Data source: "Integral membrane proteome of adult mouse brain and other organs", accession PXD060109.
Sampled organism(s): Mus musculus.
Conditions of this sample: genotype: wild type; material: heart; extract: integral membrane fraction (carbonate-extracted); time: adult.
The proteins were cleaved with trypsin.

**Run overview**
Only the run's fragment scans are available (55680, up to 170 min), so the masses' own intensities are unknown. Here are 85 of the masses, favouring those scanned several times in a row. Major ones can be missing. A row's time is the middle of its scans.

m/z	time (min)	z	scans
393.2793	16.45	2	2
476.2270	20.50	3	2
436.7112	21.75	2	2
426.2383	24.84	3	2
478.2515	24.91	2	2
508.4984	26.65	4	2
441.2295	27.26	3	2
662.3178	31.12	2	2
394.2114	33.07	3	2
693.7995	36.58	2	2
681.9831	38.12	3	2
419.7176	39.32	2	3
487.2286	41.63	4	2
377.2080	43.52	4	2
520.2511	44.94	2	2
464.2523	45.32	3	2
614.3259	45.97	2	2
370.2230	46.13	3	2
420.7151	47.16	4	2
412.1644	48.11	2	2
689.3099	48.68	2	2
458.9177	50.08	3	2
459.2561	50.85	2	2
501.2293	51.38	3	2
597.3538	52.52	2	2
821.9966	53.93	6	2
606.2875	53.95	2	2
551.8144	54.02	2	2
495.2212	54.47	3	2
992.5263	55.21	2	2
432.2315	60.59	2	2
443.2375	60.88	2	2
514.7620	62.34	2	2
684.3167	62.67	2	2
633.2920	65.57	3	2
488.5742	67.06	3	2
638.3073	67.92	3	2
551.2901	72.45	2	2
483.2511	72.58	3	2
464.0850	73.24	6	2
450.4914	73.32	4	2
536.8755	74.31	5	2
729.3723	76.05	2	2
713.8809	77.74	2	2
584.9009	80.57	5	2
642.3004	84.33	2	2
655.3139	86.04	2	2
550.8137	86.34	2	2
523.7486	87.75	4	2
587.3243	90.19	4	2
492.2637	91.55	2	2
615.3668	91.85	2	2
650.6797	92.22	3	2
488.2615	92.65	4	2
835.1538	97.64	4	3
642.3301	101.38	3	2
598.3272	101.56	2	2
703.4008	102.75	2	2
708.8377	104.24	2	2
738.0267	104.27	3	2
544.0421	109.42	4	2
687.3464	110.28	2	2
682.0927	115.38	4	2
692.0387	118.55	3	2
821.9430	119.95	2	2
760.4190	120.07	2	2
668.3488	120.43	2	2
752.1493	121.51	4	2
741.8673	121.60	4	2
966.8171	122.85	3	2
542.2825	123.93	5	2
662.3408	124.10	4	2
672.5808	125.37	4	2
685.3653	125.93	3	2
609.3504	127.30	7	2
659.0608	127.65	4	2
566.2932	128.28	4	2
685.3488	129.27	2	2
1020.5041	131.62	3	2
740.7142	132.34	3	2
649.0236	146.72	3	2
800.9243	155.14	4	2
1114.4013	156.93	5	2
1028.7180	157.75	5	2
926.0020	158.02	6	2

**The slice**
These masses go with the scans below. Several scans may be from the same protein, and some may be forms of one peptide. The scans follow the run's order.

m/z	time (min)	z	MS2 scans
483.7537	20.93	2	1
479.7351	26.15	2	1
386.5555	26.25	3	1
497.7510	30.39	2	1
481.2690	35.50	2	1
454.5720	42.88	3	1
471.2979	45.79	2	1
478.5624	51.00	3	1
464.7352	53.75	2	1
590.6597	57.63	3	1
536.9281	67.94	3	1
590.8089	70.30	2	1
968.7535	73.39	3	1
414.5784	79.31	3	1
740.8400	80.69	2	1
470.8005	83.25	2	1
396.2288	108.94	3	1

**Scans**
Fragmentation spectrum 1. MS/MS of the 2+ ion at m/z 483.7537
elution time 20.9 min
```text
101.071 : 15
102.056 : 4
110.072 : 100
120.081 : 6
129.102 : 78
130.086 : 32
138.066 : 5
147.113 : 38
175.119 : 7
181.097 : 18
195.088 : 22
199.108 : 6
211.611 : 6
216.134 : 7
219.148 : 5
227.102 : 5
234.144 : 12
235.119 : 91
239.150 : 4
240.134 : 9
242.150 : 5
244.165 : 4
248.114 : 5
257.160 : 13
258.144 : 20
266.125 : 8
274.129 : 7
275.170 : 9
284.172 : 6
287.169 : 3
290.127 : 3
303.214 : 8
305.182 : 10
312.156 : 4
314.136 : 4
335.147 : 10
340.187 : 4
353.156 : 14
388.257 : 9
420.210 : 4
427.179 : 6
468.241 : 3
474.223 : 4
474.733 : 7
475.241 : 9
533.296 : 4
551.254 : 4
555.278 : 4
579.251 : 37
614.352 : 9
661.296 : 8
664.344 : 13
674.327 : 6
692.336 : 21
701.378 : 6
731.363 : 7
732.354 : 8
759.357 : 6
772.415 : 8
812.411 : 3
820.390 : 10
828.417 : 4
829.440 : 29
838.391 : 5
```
Matched peaks:
  147.113 y(1) +K
  275.170 y(2) +Q
  388.257 y(3) +L
  614.352 y(5) +PE
  701.378 y(6) +S
  772.415 y(7) +A
  829.440 y(8) +G
  195.088 b(2) +HG
  266.125 b(3) +A
  353.156 b(4) +S
  579.251 b(6) +PE
  290.127 b(6)^2+
  692.336 b(7) +L
  820.390 b(8) +Q
  129.102 y(1)-H2O
  130.086 y(1)-NH3
  257.160 y(2)-H2O
  258.144 y(2)-NH3
  812.411 y(8)-NH3
  248.114 b(3)-H2O
  335.147 b(4)-H2O
  674.327 b(7)-H2O
  551.254 a(6)
  664.344 a(7)
  475.241 precursor-NH3^2+
  199.108 int(PE-CO)
  227.102 int(PE)
  242.150 int(LQ)
  314.136 int(SPE)
  340.187 int(PEL)
  468.241 int(PELQ)
  101.071 Q immonium
  102.056 E immonium
  110.072 H immonium
Peptide call: HGASPELQK
P(correct): 99%
Source protein: Peroxisomal membrane protein 11B (Pex11b, Q9Z210)

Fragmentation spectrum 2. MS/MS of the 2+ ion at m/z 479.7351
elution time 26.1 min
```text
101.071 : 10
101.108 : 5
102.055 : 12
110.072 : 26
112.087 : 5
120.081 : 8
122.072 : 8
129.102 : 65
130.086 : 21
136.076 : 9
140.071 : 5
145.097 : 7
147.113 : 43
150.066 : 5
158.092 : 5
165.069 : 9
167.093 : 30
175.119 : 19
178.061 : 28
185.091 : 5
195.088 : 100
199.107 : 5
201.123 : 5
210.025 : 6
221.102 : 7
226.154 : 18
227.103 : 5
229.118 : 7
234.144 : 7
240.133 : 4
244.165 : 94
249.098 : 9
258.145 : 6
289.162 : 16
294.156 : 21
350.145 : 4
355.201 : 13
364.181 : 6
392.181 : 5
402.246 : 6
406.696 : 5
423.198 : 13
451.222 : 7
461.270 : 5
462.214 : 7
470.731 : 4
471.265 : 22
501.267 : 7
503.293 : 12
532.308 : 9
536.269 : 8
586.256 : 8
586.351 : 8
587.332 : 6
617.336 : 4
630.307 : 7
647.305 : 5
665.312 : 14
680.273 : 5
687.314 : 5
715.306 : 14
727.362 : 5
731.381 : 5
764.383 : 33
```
Matched peaks:
  147.113 y(1) +K
  244.165 y(2) +P
  536.269 y(4) +YE
  665.312 y(5) +E
  764.383 y(6) +V
  451.222 y(7)^2+ +H
  195.088 b(2) +GH
  294.156 b(3) +V
  423.198 b(4) +E
  586.256 b(5) +Y
  715.306 b(6) +E
  129.102 y(1)-H2O
  130.086 y(1)-NH3
  226.154 y(2)-H2O
  355.201 y(3)-H2O
  647.305 y(5)-H2O
  167.093 a(2)
  470.731 precursor-H2O^2+
  199.107 int(EP-CO)
  201.123 int(VE-CO)
  227.103 int(EP)
  229.118 int(VE)
  392.181 int(VEY)
  101.108 K immonium
  102.055 E immonium
  110.072 H immonium
  136.076 Y immonium
Peptide call: GHVEYEPK
P(correct): 99%
Source protein: Glutathione hydrolase 5 proenzyme (Ggt5, Q9Z2A9)

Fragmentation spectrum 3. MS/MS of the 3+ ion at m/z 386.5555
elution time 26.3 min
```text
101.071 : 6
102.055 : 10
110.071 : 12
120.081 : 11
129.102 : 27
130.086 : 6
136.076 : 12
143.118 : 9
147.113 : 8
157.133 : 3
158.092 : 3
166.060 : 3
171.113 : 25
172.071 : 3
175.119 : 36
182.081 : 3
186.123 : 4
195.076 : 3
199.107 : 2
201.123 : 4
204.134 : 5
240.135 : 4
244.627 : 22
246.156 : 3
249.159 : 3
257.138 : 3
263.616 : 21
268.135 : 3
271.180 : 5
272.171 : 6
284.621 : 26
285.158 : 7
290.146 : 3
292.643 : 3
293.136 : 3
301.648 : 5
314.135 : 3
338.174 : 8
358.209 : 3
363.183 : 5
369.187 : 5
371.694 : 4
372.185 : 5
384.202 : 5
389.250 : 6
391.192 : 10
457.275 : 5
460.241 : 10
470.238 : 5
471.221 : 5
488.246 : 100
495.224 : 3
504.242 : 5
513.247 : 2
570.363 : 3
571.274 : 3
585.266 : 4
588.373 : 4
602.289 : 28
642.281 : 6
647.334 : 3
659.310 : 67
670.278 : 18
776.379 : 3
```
Matched peaks:
  147.113 y(1) +K
  363.183 y(3) +SE
  460.241 y(4) +P
  358.209 b(3) +KTQ
  457.275 b(4) +V
  570.363 b(5) +L
  129.102 y(1)-H2O
  130.086 y(1)-NH3
  571.274 y(5)-NH3
  101.071 Q immonium
  102.055 E immonium
Peptide call: KTQVLQPSEK
P(correct): 90%
Source protein: Mitochondrial inner membrane m-AAA protease component AFG3L1 (Afg3l1, Q920A7)
Probable second peptide in the scan: LGNPTDR [z=2] - b(2) 171.113, y(1) 175.119, b(3) 285.158, y(2) 290.146, y(3) 391.192, y(4) 488.246, y(5) 602.289, y(6) 659.310

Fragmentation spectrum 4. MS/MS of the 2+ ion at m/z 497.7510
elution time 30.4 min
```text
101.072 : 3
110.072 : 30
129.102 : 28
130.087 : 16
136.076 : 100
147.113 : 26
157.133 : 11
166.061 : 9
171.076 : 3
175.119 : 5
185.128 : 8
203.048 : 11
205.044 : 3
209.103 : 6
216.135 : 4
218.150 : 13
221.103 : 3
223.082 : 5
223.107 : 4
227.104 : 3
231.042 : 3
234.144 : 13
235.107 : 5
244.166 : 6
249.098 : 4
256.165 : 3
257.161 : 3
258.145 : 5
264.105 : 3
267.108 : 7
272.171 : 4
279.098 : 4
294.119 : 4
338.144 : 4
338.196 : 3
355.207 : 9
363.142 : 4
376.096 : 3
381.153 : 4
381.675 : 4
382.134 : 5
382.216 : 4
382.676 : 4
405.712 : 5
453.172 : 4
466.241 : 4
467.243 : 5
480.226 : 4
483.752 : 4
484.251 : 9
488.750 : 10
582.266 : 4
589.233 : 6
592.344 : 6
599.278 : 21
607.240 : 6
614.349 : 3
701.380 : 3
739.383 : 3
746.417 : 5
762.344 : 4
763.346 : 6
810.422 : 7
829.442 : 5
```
Compared with scan 1, the neutral mass is about 27.99 Da heavier. Shared peaks include that scan's y(1), y(5), y(6) and y(8). Shifted by that mass: scan 1's b(2) to 223.082, b(3) to 294.119, b(4) to 381.153, b(6) to 607.240.
Matched peaks:
  147.113 y(1) +K
  614.349 y(5)
  701.380 y(6) +S
  829.442 y(8) +GA
  166.061 b(1) +[+27.9949]-H
  223.082 b(2) +G
  294.119 b(3) +A
  381.153 b(4) +S
  607.240 b(6) +PE
  129.102 y(1)-H2O
  130.087 y(1)-NH3
  257.161 y(2)-H2O
  258.145 y(2)-NH3
  363.142 b(4)-H2O
  589.233 b(6)-H2O
  488.750 precursor-H2O^2+
  101.072 Q immonium
  110.072 H immonium
Peptide call: [+27.9949]-HGASPELQK
P(correct): 90%
Source protein: Peroxisomal membrane protein 11B (Pex11b, Q9Z210)

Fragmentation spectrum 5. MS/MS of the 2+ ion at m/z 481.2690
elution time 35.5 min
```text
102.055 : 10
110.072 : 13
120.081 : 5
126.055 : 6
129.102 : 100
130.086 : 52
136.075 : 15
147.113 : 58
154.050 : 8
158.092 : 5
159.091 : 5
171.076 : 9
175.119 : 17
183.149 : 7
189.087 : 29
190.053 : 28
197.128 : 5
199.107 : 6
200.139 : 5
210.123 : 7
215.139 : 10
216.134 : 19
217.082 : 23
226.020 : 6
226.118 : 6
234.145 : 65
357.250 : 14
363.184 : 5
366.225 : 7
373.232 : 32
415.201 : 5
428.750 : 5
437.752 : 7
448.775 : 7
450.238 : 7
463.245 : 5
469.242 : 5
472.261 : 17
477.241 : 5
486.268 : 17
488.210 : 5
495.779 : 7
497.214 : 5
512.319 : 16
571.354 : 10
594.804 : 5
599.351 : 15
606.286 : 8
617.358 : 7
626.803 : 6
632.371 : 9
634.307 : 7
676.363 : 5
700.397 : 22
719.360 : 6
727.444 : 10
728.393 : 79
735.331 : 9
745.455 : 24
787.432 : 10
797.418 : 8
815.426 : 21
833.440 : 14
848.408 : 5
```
Matched peaks:
  147.113 y(1) +K
  234.145 y(2) +S
  363.184 y(3) +E
  632.371 y(5) +RL
  745.455 y(6) +L
  373.232 y(6)^2+
  437.752 y(7)^2+ +E
  217.082 b(2) +SE
  486.268 b(4) +LR
  599.351 b(5) +L
  728.393 b(6) +E
  815.426 b(7) +S
  129.102 y(1)-H2O
  130.086 y(1)-NH3
  216.134 y(2)-H2O
  727.444 y(6)-H2O
  428.750 y(7)-H2O^2+
  469.242 b(4)-NH3
  797.418 b(7)-H2O
  189.087 a(2)
  571.354 a(5)
  700.397 a(6)
  787.432 a(7)
  472.261 precursor-H2O^2+
  512.319 int(ELRL)
  102.055 E immonium
Peptide call: SELRLESK
P(correct): 99%
Source protein: Delta-sarcoglycan (Sgcd, P82347)

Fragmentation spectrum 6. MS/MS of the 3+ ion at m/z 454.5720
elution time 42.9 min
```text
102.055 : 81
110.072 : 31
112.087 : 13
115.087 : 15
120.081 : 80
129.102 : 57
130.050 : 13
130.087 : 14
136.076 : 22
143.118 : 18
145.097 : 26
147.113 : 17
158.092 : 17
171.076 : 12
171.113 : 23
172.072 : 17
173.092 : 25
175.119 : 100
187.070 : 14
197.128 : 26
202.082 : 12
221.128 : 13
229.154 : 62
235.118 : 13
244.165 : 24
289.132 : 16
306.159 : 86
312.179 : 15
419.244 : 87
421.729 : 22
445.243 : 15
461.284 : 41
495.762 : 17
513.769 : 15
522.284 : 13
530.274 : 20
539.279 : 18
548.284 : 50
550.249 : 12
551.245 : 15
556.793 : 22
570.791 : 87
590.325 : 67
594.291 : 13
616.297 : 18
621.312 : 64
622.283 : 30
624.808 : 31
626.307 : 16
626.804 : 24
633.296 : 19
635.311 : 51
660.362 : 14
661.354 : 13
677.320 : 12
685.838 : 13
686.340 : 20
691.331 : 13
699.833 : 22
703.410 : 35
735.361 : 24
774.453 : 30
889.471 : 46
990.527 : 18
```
Matched peaks:
  175.119 y(1) +R
  461.284 y(4) +SAK
  590.325 y(5) +E
  703.410 y(6) +L
  774.453 y(7) +A
  889.471 y(8) +D
  445.243 y(8)^2+
  990.527 y(9) +T
  495.762 y(9)^2+
  539.279 y(10)^2+ +S
  624.808 y(12)^2+ +GN
  171.113 b(2) +LG
  594.291 b(12)^2+
  158.092 y(1)-NH3
  530.274 y(10)-H2O^2+
  616.297 y(12)-NH3^2+
  143.118 a(2)
  102.055 E immonium
  112.087 R-NH3 immonium
Peptide call: LGNSTDALESAKR
P(correct): 99%
Source protein: Peroxisomal membrane protein 11B (Pex11b, Q9Z210)

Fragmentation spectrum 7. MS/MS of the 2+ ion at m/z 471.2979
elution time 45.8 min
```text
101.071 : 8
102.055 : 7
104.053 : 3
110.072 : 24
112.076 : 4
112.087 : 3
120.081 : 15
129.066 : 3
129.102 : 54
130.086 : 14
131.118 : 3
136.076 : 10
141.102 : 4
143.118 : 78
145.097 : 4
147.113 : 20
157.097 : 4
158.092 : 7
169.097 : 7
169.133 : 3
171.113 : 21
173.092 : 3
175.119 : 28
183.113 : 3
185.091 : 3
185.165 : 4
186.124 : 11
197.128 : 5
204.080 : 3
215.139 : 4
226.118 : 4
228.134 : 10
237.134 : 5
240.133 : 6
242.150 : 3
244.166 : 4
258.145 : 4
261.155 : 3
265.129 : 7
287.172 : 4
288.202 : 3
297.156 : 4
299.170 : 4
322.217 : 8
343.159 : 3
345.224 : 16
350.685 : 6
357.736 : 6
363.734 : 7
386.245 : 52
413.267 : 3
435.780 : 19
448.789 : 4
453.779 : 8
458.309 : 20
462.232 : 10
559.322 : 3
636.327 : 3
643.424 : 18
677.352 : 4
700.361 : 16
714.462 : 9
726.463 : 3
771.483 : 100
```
Matched peaks:
  147.113 y(1) +K
  643.424 y(5)
  322.217 y(5)^2+
  771.483 y(7) +AG
  386.245 y(7)^2+
  435.780 y(8)^2+ +V
  171.113 b(2) +AV
  242.150 b(3) +A
  299.170 b(4) +G
  129.102 y(1)-H2O
  130.086 y(1)-NH3
  143.118 a(2)
  129.066 int(AG)
  228.134 int(QV)
  101.071 Q immonium
  112.087 R-NH3 immonium
Peptide call: AVAGIRQVK
P(correct): 25%
Close rivals: GLQKAVIGR (10%); something unlisted (65%)
Different peptides fit this precursor.

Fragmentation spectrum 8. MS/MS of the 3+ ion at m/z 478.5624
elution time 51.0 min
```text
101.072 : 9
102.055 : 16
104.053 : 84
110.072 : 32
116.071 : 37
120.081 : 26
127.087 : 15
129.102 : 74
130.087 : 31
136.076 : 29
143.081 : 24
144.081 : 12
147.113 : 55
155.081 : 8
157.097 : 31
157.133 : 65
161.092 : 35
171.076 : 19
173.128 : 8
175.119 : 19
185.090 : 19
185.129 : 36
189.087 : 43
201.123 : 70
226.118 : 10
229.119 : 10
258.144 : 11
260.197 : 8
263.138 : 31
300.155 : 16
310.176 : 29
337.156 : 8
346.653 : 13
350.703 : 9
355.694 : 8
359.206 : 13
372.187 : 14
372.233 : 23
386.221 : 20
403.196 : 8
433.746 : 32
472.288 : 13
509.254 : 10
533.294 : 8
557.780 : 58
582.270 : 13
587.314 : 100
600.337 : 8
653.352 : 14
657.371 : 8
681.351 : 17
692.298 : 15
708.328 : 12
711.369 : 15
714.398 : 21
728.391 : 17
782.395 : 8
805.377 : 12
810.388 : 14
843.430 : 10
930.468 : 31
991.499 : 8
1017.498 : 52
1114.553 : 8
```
Matched peaks:
  147.113 y(1) +K
  310.176 y(2) +Y
  657.371 y(5) +PHI
  714.398 y(6) +G
  843.430 y(7) +E
  930.468 y(8) +S
  1017.498 y(9) +S
  509.254 y(9)^2+
  1114.553 y(10) +P
  557.780 y(10)^2+
  372.187 y(10)^3+
  189.087 b(2) +ST
  129.102 y(1)-H2O
  130.087 y(1)-NH3
  171.076 b(2)-H2O
  161.092 a(2)
  102.055 E immonium
  104.053 M immonium
  110.072 H immonium
  136.076 Y immonium
Peptide call: STMPSSEGPHIYK
P(correct): 99%
Source protein: Delta-sarcoglycan (Sgcd, P82347)

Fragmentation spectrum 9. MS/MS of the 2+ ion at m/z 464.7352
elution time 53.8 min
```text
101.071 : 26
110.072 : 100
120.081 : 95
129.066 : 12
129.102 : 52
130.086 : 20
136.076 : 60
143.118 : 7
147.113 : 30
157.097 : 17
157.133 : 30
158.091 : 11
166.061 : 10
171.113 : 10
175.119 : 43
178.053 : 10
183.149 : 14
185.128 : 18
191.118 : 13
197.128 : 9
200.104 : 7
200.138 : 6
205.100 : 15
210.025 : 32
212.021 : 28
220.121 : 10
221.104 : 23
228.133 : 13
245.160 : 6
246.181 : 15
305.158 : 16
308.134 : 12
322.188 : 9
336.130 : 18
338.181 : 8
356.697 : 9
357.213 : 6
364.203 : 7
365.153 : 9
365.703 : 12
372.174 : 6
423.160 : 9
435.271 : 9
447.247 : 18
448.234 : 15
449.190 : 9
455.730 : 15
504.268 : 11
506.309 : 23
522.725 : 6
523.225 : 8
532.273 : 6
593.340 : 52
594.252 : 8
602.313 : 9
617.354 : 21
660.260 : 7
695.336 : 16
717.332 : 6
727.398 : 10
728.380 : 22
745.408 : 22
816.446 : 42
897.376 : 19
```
Matched peaks:
  175.119 y(1) +R
  322.188 y(2) +F
  435.271 y(3) +L
  506.309 y(4) +A
  593.340 y(5) +S
  365.703 y(6)^2+ +H
  336.130 b(3) +[-17.0265]-QSH
  423.160 b(4) +S
  158.091 y(1)-NH3
  305.158 y(2)-NH3
  356.697 y(6)-H2O^2+
  308.134 a(3)
  455.730 precursor-H2O^2+
  101.071 Q immonium
  110.072 H immonium
  120.081 F immonium
Peptide call: [-17.0265]-QSHSALFR
P(correct): 99%
Source protein: H(+)/Cl(-) exchange transporter 7 (Clcn7, O70496)
Probable second peptide in the scan: IAQLEEVK [z=2] - y(1) 147.113, b(2) 185.128, y(2) 246.181, y(4) 504.268, y(5) 617.354, y(6) 745.408, y(7) 816.446

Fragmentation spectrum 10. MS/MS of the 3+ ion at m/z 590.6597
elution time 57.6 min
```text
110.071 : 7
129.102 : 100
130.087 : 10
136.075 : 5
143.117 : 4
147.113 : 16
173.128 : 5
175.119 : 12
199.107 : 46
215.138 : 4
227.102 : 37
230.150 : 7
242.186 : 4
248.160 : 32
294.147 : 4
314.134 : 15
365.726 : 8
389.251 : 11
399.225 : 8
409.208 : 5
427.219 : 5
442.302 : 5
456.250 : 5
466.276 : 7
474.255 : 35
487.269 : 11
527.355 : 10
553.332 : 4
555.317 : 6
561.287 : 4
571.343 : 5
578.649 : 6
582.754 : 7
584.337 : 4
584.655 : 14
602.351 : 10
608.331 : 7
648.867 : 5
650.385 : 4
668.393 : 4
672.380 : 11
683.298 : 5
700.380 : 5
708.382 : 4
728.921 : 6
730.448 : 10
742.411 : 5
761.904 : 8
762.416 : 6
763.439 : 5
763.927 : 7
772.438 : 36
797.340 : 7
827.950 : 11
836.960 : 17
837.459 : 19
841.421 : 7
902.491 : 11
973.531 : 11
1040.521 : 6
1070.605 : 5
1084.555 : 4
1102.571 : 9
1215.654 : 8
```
Matched peaks:
  147.113 y(1) +K
  902.491 y(7)
  973.531 y(8) +A
  487.269 y(8)^2+
  1102.571 y(9) +E
  1215.654 y(10) +L
  608.331 y(10)^2+
  456.250 b(4)
  555.317 b(5) +V
  399.225 b(7)^2+ +LE
  129.102 y(1)-H2O
  130.087 y(1)-NH3
  1084.555 y(9)-H2O
  648.867 y(11)-H2O^2+
  143.117 a(2)
  584.655 precursor-H2O^3+
  110.071 H immonium
Peptide call: GLERVLEAQHHLE[+14.0157]PK
P(correct): 35%
Close rivals: something unlisted (65%)
Source protein: Fancg protein (Fancg, Q80X51), if the peptide is right

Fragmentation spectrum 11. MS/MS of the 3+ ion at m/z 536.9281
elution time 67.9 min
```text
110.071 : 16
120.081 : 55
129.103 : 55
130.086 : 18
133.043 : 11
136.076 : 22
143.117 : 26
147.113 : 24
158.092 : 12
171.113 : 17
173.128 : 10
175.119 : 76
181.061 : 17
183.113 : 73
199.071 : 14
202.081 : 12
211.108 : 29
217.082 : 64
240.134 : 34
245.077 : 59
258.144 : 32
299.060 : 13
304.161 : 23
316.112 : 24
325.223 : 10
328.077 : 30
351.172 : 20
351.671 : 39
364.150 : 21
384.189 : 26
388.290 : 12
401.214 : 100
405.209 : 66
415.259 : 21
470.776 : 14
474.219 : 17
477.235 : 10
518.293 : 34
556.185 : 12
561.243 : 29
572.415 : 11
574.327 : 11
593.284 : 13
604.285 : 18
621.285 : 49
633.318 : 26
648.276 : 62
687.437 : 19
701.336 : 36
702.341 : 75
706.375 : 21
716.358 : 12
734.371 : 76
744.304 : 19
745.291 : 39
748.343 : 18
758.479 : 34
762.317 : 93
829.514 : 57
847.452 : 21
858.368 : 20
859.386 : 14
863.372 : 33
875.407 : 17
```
Matched peaks:
  175.119 y(1) +R
  304.161 y(2) +E
  401.214 y(3) +P
  561.243 y(4) +C[+57.0215]
  648.276 y(5) +S
  762.317 y(6) +N
  875.407 y(7) +L
  258.144 b(2) +KE
  474.219 b(4) +SE
  621.285 b(5) +F
  734.371 b(6) +L
  847.452 b(7) +L
  158.092 y(1)-NH3
  384.189 y(3)-NH3
  744.304 y(6)-H2O
  745.291 y(6)-NH3
  240.134 b(2)-H2O
  716.358 b(6)-H2O
  706.375 a(6)
  199.071 int(ES-H2O)
  202.081 int(NS)
  217.082 int(ES)
  364.150 int(SEF)
  477.235 int(SEFL)
  120.081 F immonium
  133.043 C(cam) immonium
Peptide call: KESEFLLNSC[+57.0215]PER
P(correct): 99%
Source protein: IgG receptor FcRn large subunit p51 (Fcgrt, Q61559)

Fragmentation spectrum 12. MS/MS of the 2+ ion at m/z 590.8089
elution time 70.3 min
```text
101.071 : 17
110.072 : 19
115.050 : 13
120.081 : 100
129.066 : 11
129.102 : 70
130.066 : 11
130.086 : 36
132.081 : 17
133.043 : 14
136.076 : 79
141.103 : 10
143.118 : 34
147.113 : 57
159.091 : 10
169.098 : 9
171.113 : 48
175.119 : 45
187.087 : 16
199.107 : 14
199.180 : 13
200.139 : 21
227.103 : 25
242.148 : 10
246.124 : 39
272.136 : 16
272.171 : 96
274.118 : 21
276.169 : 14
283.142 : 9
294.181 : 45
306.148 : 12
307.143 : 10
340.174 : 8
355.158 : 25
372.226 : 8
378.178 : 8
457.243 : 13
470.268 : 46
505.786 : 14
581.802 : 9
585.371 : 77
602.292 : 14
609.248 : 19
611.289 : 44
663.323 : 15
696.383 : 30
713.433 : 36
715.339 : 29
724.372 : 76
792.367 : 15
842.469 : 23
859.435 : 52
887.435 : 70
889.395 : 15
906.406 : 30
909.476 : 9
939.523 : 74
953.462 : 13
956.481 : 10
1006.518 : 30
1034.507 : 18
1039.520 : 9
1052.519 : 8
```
Matched peaks:
  147.113 y(1) +K
  294.181 y(2) +F
  457.243 y(3) +Y
  909.476 y(8)
  272.136 b(2) +S[+27.9949]R
  611.289 b(6)
  306.148 b(6)^2+
  724.372 b(7) +L
  887.435 b(8) +Y
  1034.507 b(9) +F
  129.102 y(1)-H2O
  130.086 y(1)-NH3
  276.169 y(2)-H2O
  859.435 a(8)
  581.802 precursor-H2O^2+
  120.081 F immonium
  136.076 Y immonium
Peptide call: S[+27.9949]RPGNALYFK
P(correct): 60%
Close rivals: [+27.9949]-SRPGNALYFK (25%); something unlisted (15%)
The peaks do not settle the modification site.
Source protein: Delta-sarcoglycan (Sgcd, P82347)

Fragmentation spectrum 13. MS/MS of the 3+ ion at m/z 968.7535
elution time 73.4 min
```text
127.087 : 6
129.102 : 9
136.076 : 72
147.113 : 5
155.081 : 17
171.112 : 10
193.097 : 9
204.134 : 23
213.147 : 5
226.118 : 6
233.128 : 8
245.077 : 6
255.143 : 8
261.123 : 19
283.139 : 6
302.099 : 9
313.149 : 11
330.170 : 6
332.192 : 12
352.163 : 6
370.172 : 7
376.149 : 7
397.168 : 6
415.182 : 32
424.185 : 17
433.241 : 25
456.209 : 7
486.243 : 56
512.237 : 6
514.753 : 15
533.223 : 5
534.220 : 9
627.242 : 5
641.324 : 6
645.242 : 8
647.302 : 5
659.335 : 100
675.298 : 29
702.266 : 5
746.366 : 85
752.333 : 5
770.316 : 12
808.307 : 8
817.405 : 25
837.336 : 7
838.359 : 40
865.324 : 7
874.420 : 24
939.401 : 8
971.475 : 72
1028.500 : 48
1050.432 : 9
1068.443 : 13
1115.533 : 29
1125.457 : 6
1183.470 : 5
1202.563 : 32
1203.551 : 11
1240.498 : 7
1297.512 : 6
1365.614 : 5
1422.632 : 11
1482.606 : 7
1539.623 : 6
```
Matched peaks:
  147.113 y(1) +K
  204.134 y(2) +G
  332.192 y(3) +Q
  433.241 y(4) +T
  659.335 y(6) +PE
  330.170 y(6)^2+
  746.366 y(7) +S
  817.405 y(8) +A
  874.420 y(9) +G
  971.475 y(10) +P
  486.243 y(10)^2+
  1028.500 y(11) +G
  514.753 y(11)^2+
  1115.533 y(12) +S
  1202.563 y(13) +S
  1365.614 y(14) +Y
  1422.632 y(15) +G
  171.112 b(2) +LG
  415.182 b(4) +ED
  512.237 b(5) +P
  675.298 b(6) +Y
  838.359 b(7) +Y
  939.401 b(8) +T
  1068.443 b(9) +E
  1183.470 b(10) +N[+0.9840]
  1240.498 b(11) +G
  1297.512 b(12) +G
  1482.606 b(14) +GQ
  1539.623 b(15) +G
  129.102 y(1)-H2O
  641.324 y(6)-H2O
  397.168 b(4)-H2O
  1050.432 b(9)-H2O
  647.302 a(6)
  127.087 int(GP-CO)
  155.081 int(GP)
  226.118 int(PGA)
  233.128 int(PY-CO)
  245.077 int(ED)
  261.123 int(PY)
  283.139 int(GPGA)
  302.099 int(GED)
  313.149 int(PGAS)
  376.149 int(DPY)
  424.185 int(PYY)
  456.209 int(PETQ)
  136.076 Y immonium
Peptide call: LGEDPYYTEN[+0.9840]GGGQGYSSGPGASPETQGK
P(correct): 98%
Source protein: Hematopoietic progenitor cell antigen CD34 (Cd34, Q64314)

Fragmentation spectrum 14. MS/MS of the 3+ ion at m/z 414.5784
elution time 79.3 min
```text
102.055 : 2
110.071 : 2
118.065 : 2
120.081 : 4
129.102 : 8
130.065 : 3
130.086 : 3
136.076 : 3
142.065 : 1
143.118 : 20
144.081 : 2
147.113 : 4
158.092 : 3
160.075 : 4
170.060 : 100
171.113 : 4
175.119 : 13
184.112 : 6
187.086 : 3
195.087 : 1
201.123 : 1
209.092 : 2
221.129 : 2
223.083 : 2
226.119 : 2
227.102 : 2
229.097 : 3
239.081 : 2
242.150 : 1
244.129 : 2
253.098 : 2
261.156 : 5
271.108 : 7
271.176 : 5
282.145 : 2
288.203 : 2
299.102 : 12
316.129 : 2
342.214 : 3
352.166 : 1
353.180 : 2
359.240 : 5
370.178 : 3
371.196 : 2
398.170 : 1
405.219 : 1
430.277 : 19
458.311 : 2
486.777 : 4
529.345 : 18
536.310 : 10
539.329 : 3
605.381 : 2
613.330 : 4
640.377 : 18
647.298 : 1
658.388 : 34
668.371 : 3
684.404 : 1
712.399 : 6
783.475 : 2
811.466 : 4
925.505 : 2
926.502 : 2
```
Matched peaks:
  147.113 y(1) +K
  261.156 y(2) +N
  486.777 y(8)^2+
  536.310 y(9)^2+ +V
  171.113 b(2) +GL
  129.102 y(1)-H2O
  130.086 y(1)-NH3
  244.129 y(2)-NH3
  342.214 y(3)-H2O
  143.118 a(2)
  102.055 E immonium
Peptide call: GLVDRLEVVNK
P(correct): 90%
Source protein: Mitochondrial inner membrane m-AAA protease component AFG3L1 (Afg3l1, Q920A7)

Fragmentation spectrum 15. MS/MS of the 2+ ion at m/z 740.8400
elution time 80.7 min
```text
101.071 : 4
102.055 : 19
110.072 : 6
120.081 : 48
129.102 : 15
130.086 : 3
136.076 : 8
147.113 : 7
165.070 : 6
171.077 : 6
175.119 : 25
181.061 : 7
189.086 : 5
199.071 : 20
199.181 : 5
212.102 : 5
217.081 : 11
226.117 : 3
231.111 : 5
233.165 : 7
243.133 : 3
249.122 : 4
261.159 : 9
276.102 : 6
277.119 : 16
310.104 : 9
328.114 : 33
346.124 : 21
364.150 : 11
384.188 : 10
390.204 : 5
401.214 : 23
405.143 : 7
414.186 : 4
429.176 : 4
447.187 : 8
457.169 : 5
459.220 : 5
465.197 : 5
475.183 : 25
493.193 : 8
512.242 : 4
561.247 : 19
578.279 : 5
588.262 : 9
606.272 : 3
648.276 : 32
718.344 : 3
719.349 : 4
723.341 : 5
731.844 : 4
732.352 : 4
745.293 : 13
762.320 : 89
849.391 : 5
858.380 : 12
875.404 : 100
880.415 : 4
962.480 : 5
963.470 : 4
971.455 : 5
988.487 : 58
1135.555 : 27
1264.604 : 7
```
Compared with scan 11, this peptide measures about 128.10 Da lighter. Shared peaks include that scan's y(1), y(3), y(4), y(5), y(6) and y(7). Moved by the same mass: scan 11's b(4) to 346.124 (b(3) here), b(5) to 493.193 (b(4) here), b(6) to 606.272 (b(5) here).
Matched peaks:
  175.119 y(1) +R
  401.214 y(3) +PE
  561.247 y(4) +C[+57.0215]
  648.276 y(5) +S
  762.320 y(6) +N
  875.404 y(7) +L
  988.487 y(8) +L
  1135.555 y(9) +F
  1264.604 y(10) +E
  217.081 b(2) +ES
  346.124 b(3) +E
  493.193 b(4) +F
  606.272 b(5) +L
  384.188 y(3)-NH3
  745.293 y(6)-NH3
  858.380 y(7)-NH3
  971.455 y(8)-NH3
  199.071 b(2)-H2O
  328.114 b(3)-H2O
  475.183 b(4)-H2O
  588.262 b(5)-H2O
  102.055 a(1)
  189.086 a(2)
  465.197 a(4)
  578.279 a(5)
  233.165 int(FL-CO)
  249.122 int(EF-CO)
  261.159 int(FL)
  277.119 int(EF)
  364.150 int(SEF)
  390.204 int(EFL)
  120.081 F immonium
Peptide call: ESEFLLNSC[+57.0215]PER
P(correct): 99%
Source protein: IgG receptor FcRn large subunit p51 (Fcgrt, Q61559)

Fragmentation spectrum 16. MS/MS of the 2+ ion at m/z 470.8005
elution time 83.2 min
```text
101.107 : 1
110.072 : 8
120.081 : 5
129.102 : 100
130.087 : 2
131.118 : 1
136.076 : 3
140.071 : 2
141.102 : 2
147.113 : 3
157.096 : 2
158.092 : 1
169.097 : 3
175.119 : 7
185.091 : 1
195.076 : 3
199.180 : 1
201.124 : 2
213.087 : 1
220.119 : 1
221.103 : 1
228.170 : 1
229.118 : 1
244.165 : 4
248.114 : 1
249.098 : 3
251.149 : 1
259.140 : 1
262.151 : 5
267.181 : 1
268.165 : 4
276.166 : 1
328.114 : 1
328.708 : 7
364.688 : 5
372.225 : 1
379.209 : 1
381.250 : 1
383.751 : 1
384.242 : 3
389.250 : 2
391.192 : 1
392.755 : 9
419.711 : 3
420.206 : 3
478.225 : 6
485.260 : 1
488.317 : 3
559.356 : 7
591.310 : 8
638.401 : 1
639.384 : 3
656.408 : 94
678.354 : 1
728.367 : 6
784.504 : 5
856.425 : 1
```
Matched peaks:
  147.113 y(1) +K
  488.317 y(4) +DLI
  559.356 y(5) +A
  656.408 y(6) +P
  328.708 y(6)^2+
  130.087 y(1)-NH3
  638.401 y(6)-H2O
  639.384 y(6)-NH3
  101.107 a(1)
Peptide call: KRPADLIK
P(correct): 85%
Close rivals: something unlisted (15%)
Source protein: Uncharacterized protein (BC065397, Q8BJE4)

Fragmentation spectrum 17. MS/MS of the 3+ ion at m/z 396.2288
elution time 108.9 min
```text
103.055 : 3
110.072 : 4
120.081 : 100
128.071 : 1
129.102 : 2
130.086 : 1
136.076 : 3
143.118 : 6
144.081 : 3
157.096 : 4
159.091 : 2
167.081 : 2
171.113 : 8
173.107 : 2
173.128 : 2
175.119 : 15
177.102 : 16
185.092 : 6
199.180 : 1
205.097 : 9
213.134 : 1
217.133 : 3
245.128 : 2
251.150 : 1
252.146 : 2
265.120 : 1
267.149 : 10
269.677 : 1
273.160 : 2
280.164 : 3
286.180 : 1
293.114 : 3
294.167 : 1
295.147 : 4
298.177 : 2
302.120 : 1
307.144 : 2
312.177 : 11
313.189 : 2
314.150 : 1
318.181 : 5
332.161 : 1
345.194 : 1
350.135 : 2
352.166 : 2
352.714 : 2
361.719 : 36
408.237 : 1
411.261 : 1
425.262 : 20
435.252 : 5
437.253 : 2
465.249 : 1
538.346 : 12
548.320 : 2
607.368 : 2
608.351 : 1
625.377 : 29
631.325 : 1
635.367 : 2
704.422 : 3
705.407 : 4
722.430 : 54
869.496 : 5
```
Matched peaks:
  722.430 y(5)
  361.719 y(5)^2+
  869.496 y(6) +F
  435.252 y(6)^2+
  171.113 b(2) +LG
  318.181 b(3) +F
  465.249 b(4) +F
  129.102 y(1)-H2O
  130.086 y(1)-NH3
  705.407 y(5)-NH3
  143.118 a(2)
  437.253 a(4)
  177.102 int(GF-CO)
  205.097 int(GF)
  352.166 int(GFF)
  120.081 F immonium
  136.076 Y immonium
Peptide call: LGFFKRQYK
P(correct): 80%
Close rivals: something unlisted (20%)
Source protein: Integrin alpha-M (Itgam, P05555) (or a close relative), if the peptide is right

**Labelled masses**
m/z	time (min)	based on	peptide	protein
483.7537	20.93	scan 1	HGASPELQK	Pex11b
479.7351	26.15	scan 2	GHVEYEPK	Ggt5
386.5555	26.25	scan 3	KTQVLQPSEK	Afg3l1
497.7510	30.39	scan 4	[+27.9949]-HGASPELQK	Pex11b
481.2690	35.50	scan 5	SELRLESK	Sgcd
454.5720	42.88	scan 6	LGNSTDALESAKR	Pex11b
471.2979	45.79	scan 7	AVAGIRQVK (only a guess)	-
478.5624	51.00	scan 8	STMPSSEGPHIYK	Sgcd
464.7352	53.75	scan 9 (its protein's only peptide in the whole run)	[-17.0265]-QSHSALFR	Clcn7 (rests on one peptide)
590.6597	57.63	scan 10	GLERVLEAQHHLE[+14.0157]PK (only a guess)	Fancg, if the peptide is right
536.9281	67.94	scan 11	KESEFLLNSC[+57.0215]PER	Fcgrt
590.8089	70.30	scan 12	S[+27.9949]RPGNALYFK (site uncertain)	Sgcd
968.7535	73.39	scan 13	LGEDPYYTEN[+0.9840]GGGQGYSSGPGASPETQGK	Cd34
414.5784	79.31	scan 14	GLVDRLEVVNK	Afg3l1
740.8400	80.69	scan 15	ESEFLLNSC[+57.0215]PER	Fcgrt
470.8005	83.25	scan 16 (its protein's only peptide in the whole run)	KRPADLIK	Uncharacterized protein (Q8BJE4) (rests on one peptide)
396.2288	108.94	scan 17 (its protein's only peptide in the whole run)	LGFFKRQYK (uncertain)	Itgam (or a close relative), if the peptide is right (rests on one peptide)

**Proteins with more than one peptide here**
- Scans 1, 4 and 6: 2 peptides of Peroxisomal membrane protein 11B (Pex11b, Q9Z210). These scans cover residues 35-43 and 61-73 of its 259 residues.
- Scans 3 and 14: 2 peptides of Mitochondrial inner membrane m-AAA protease component AFG3L1 (Afg3l1, Q920A7). These scans cover residues 178-188 and 551-560 of its 789 residues.
- Scans 5, 8 and 12: 3 peptides of Delta-sarcoglycan (Sgcd, P82347). These scans cover residues 11-23, 95-104 and 222-229 of its 289 residues.
- Scans 11 and 15: 2 peptides of IgG receptor FcRn large subunit p51 (Fcgrt, Q61559). These scans cover residues 173-185 of its 365 residues.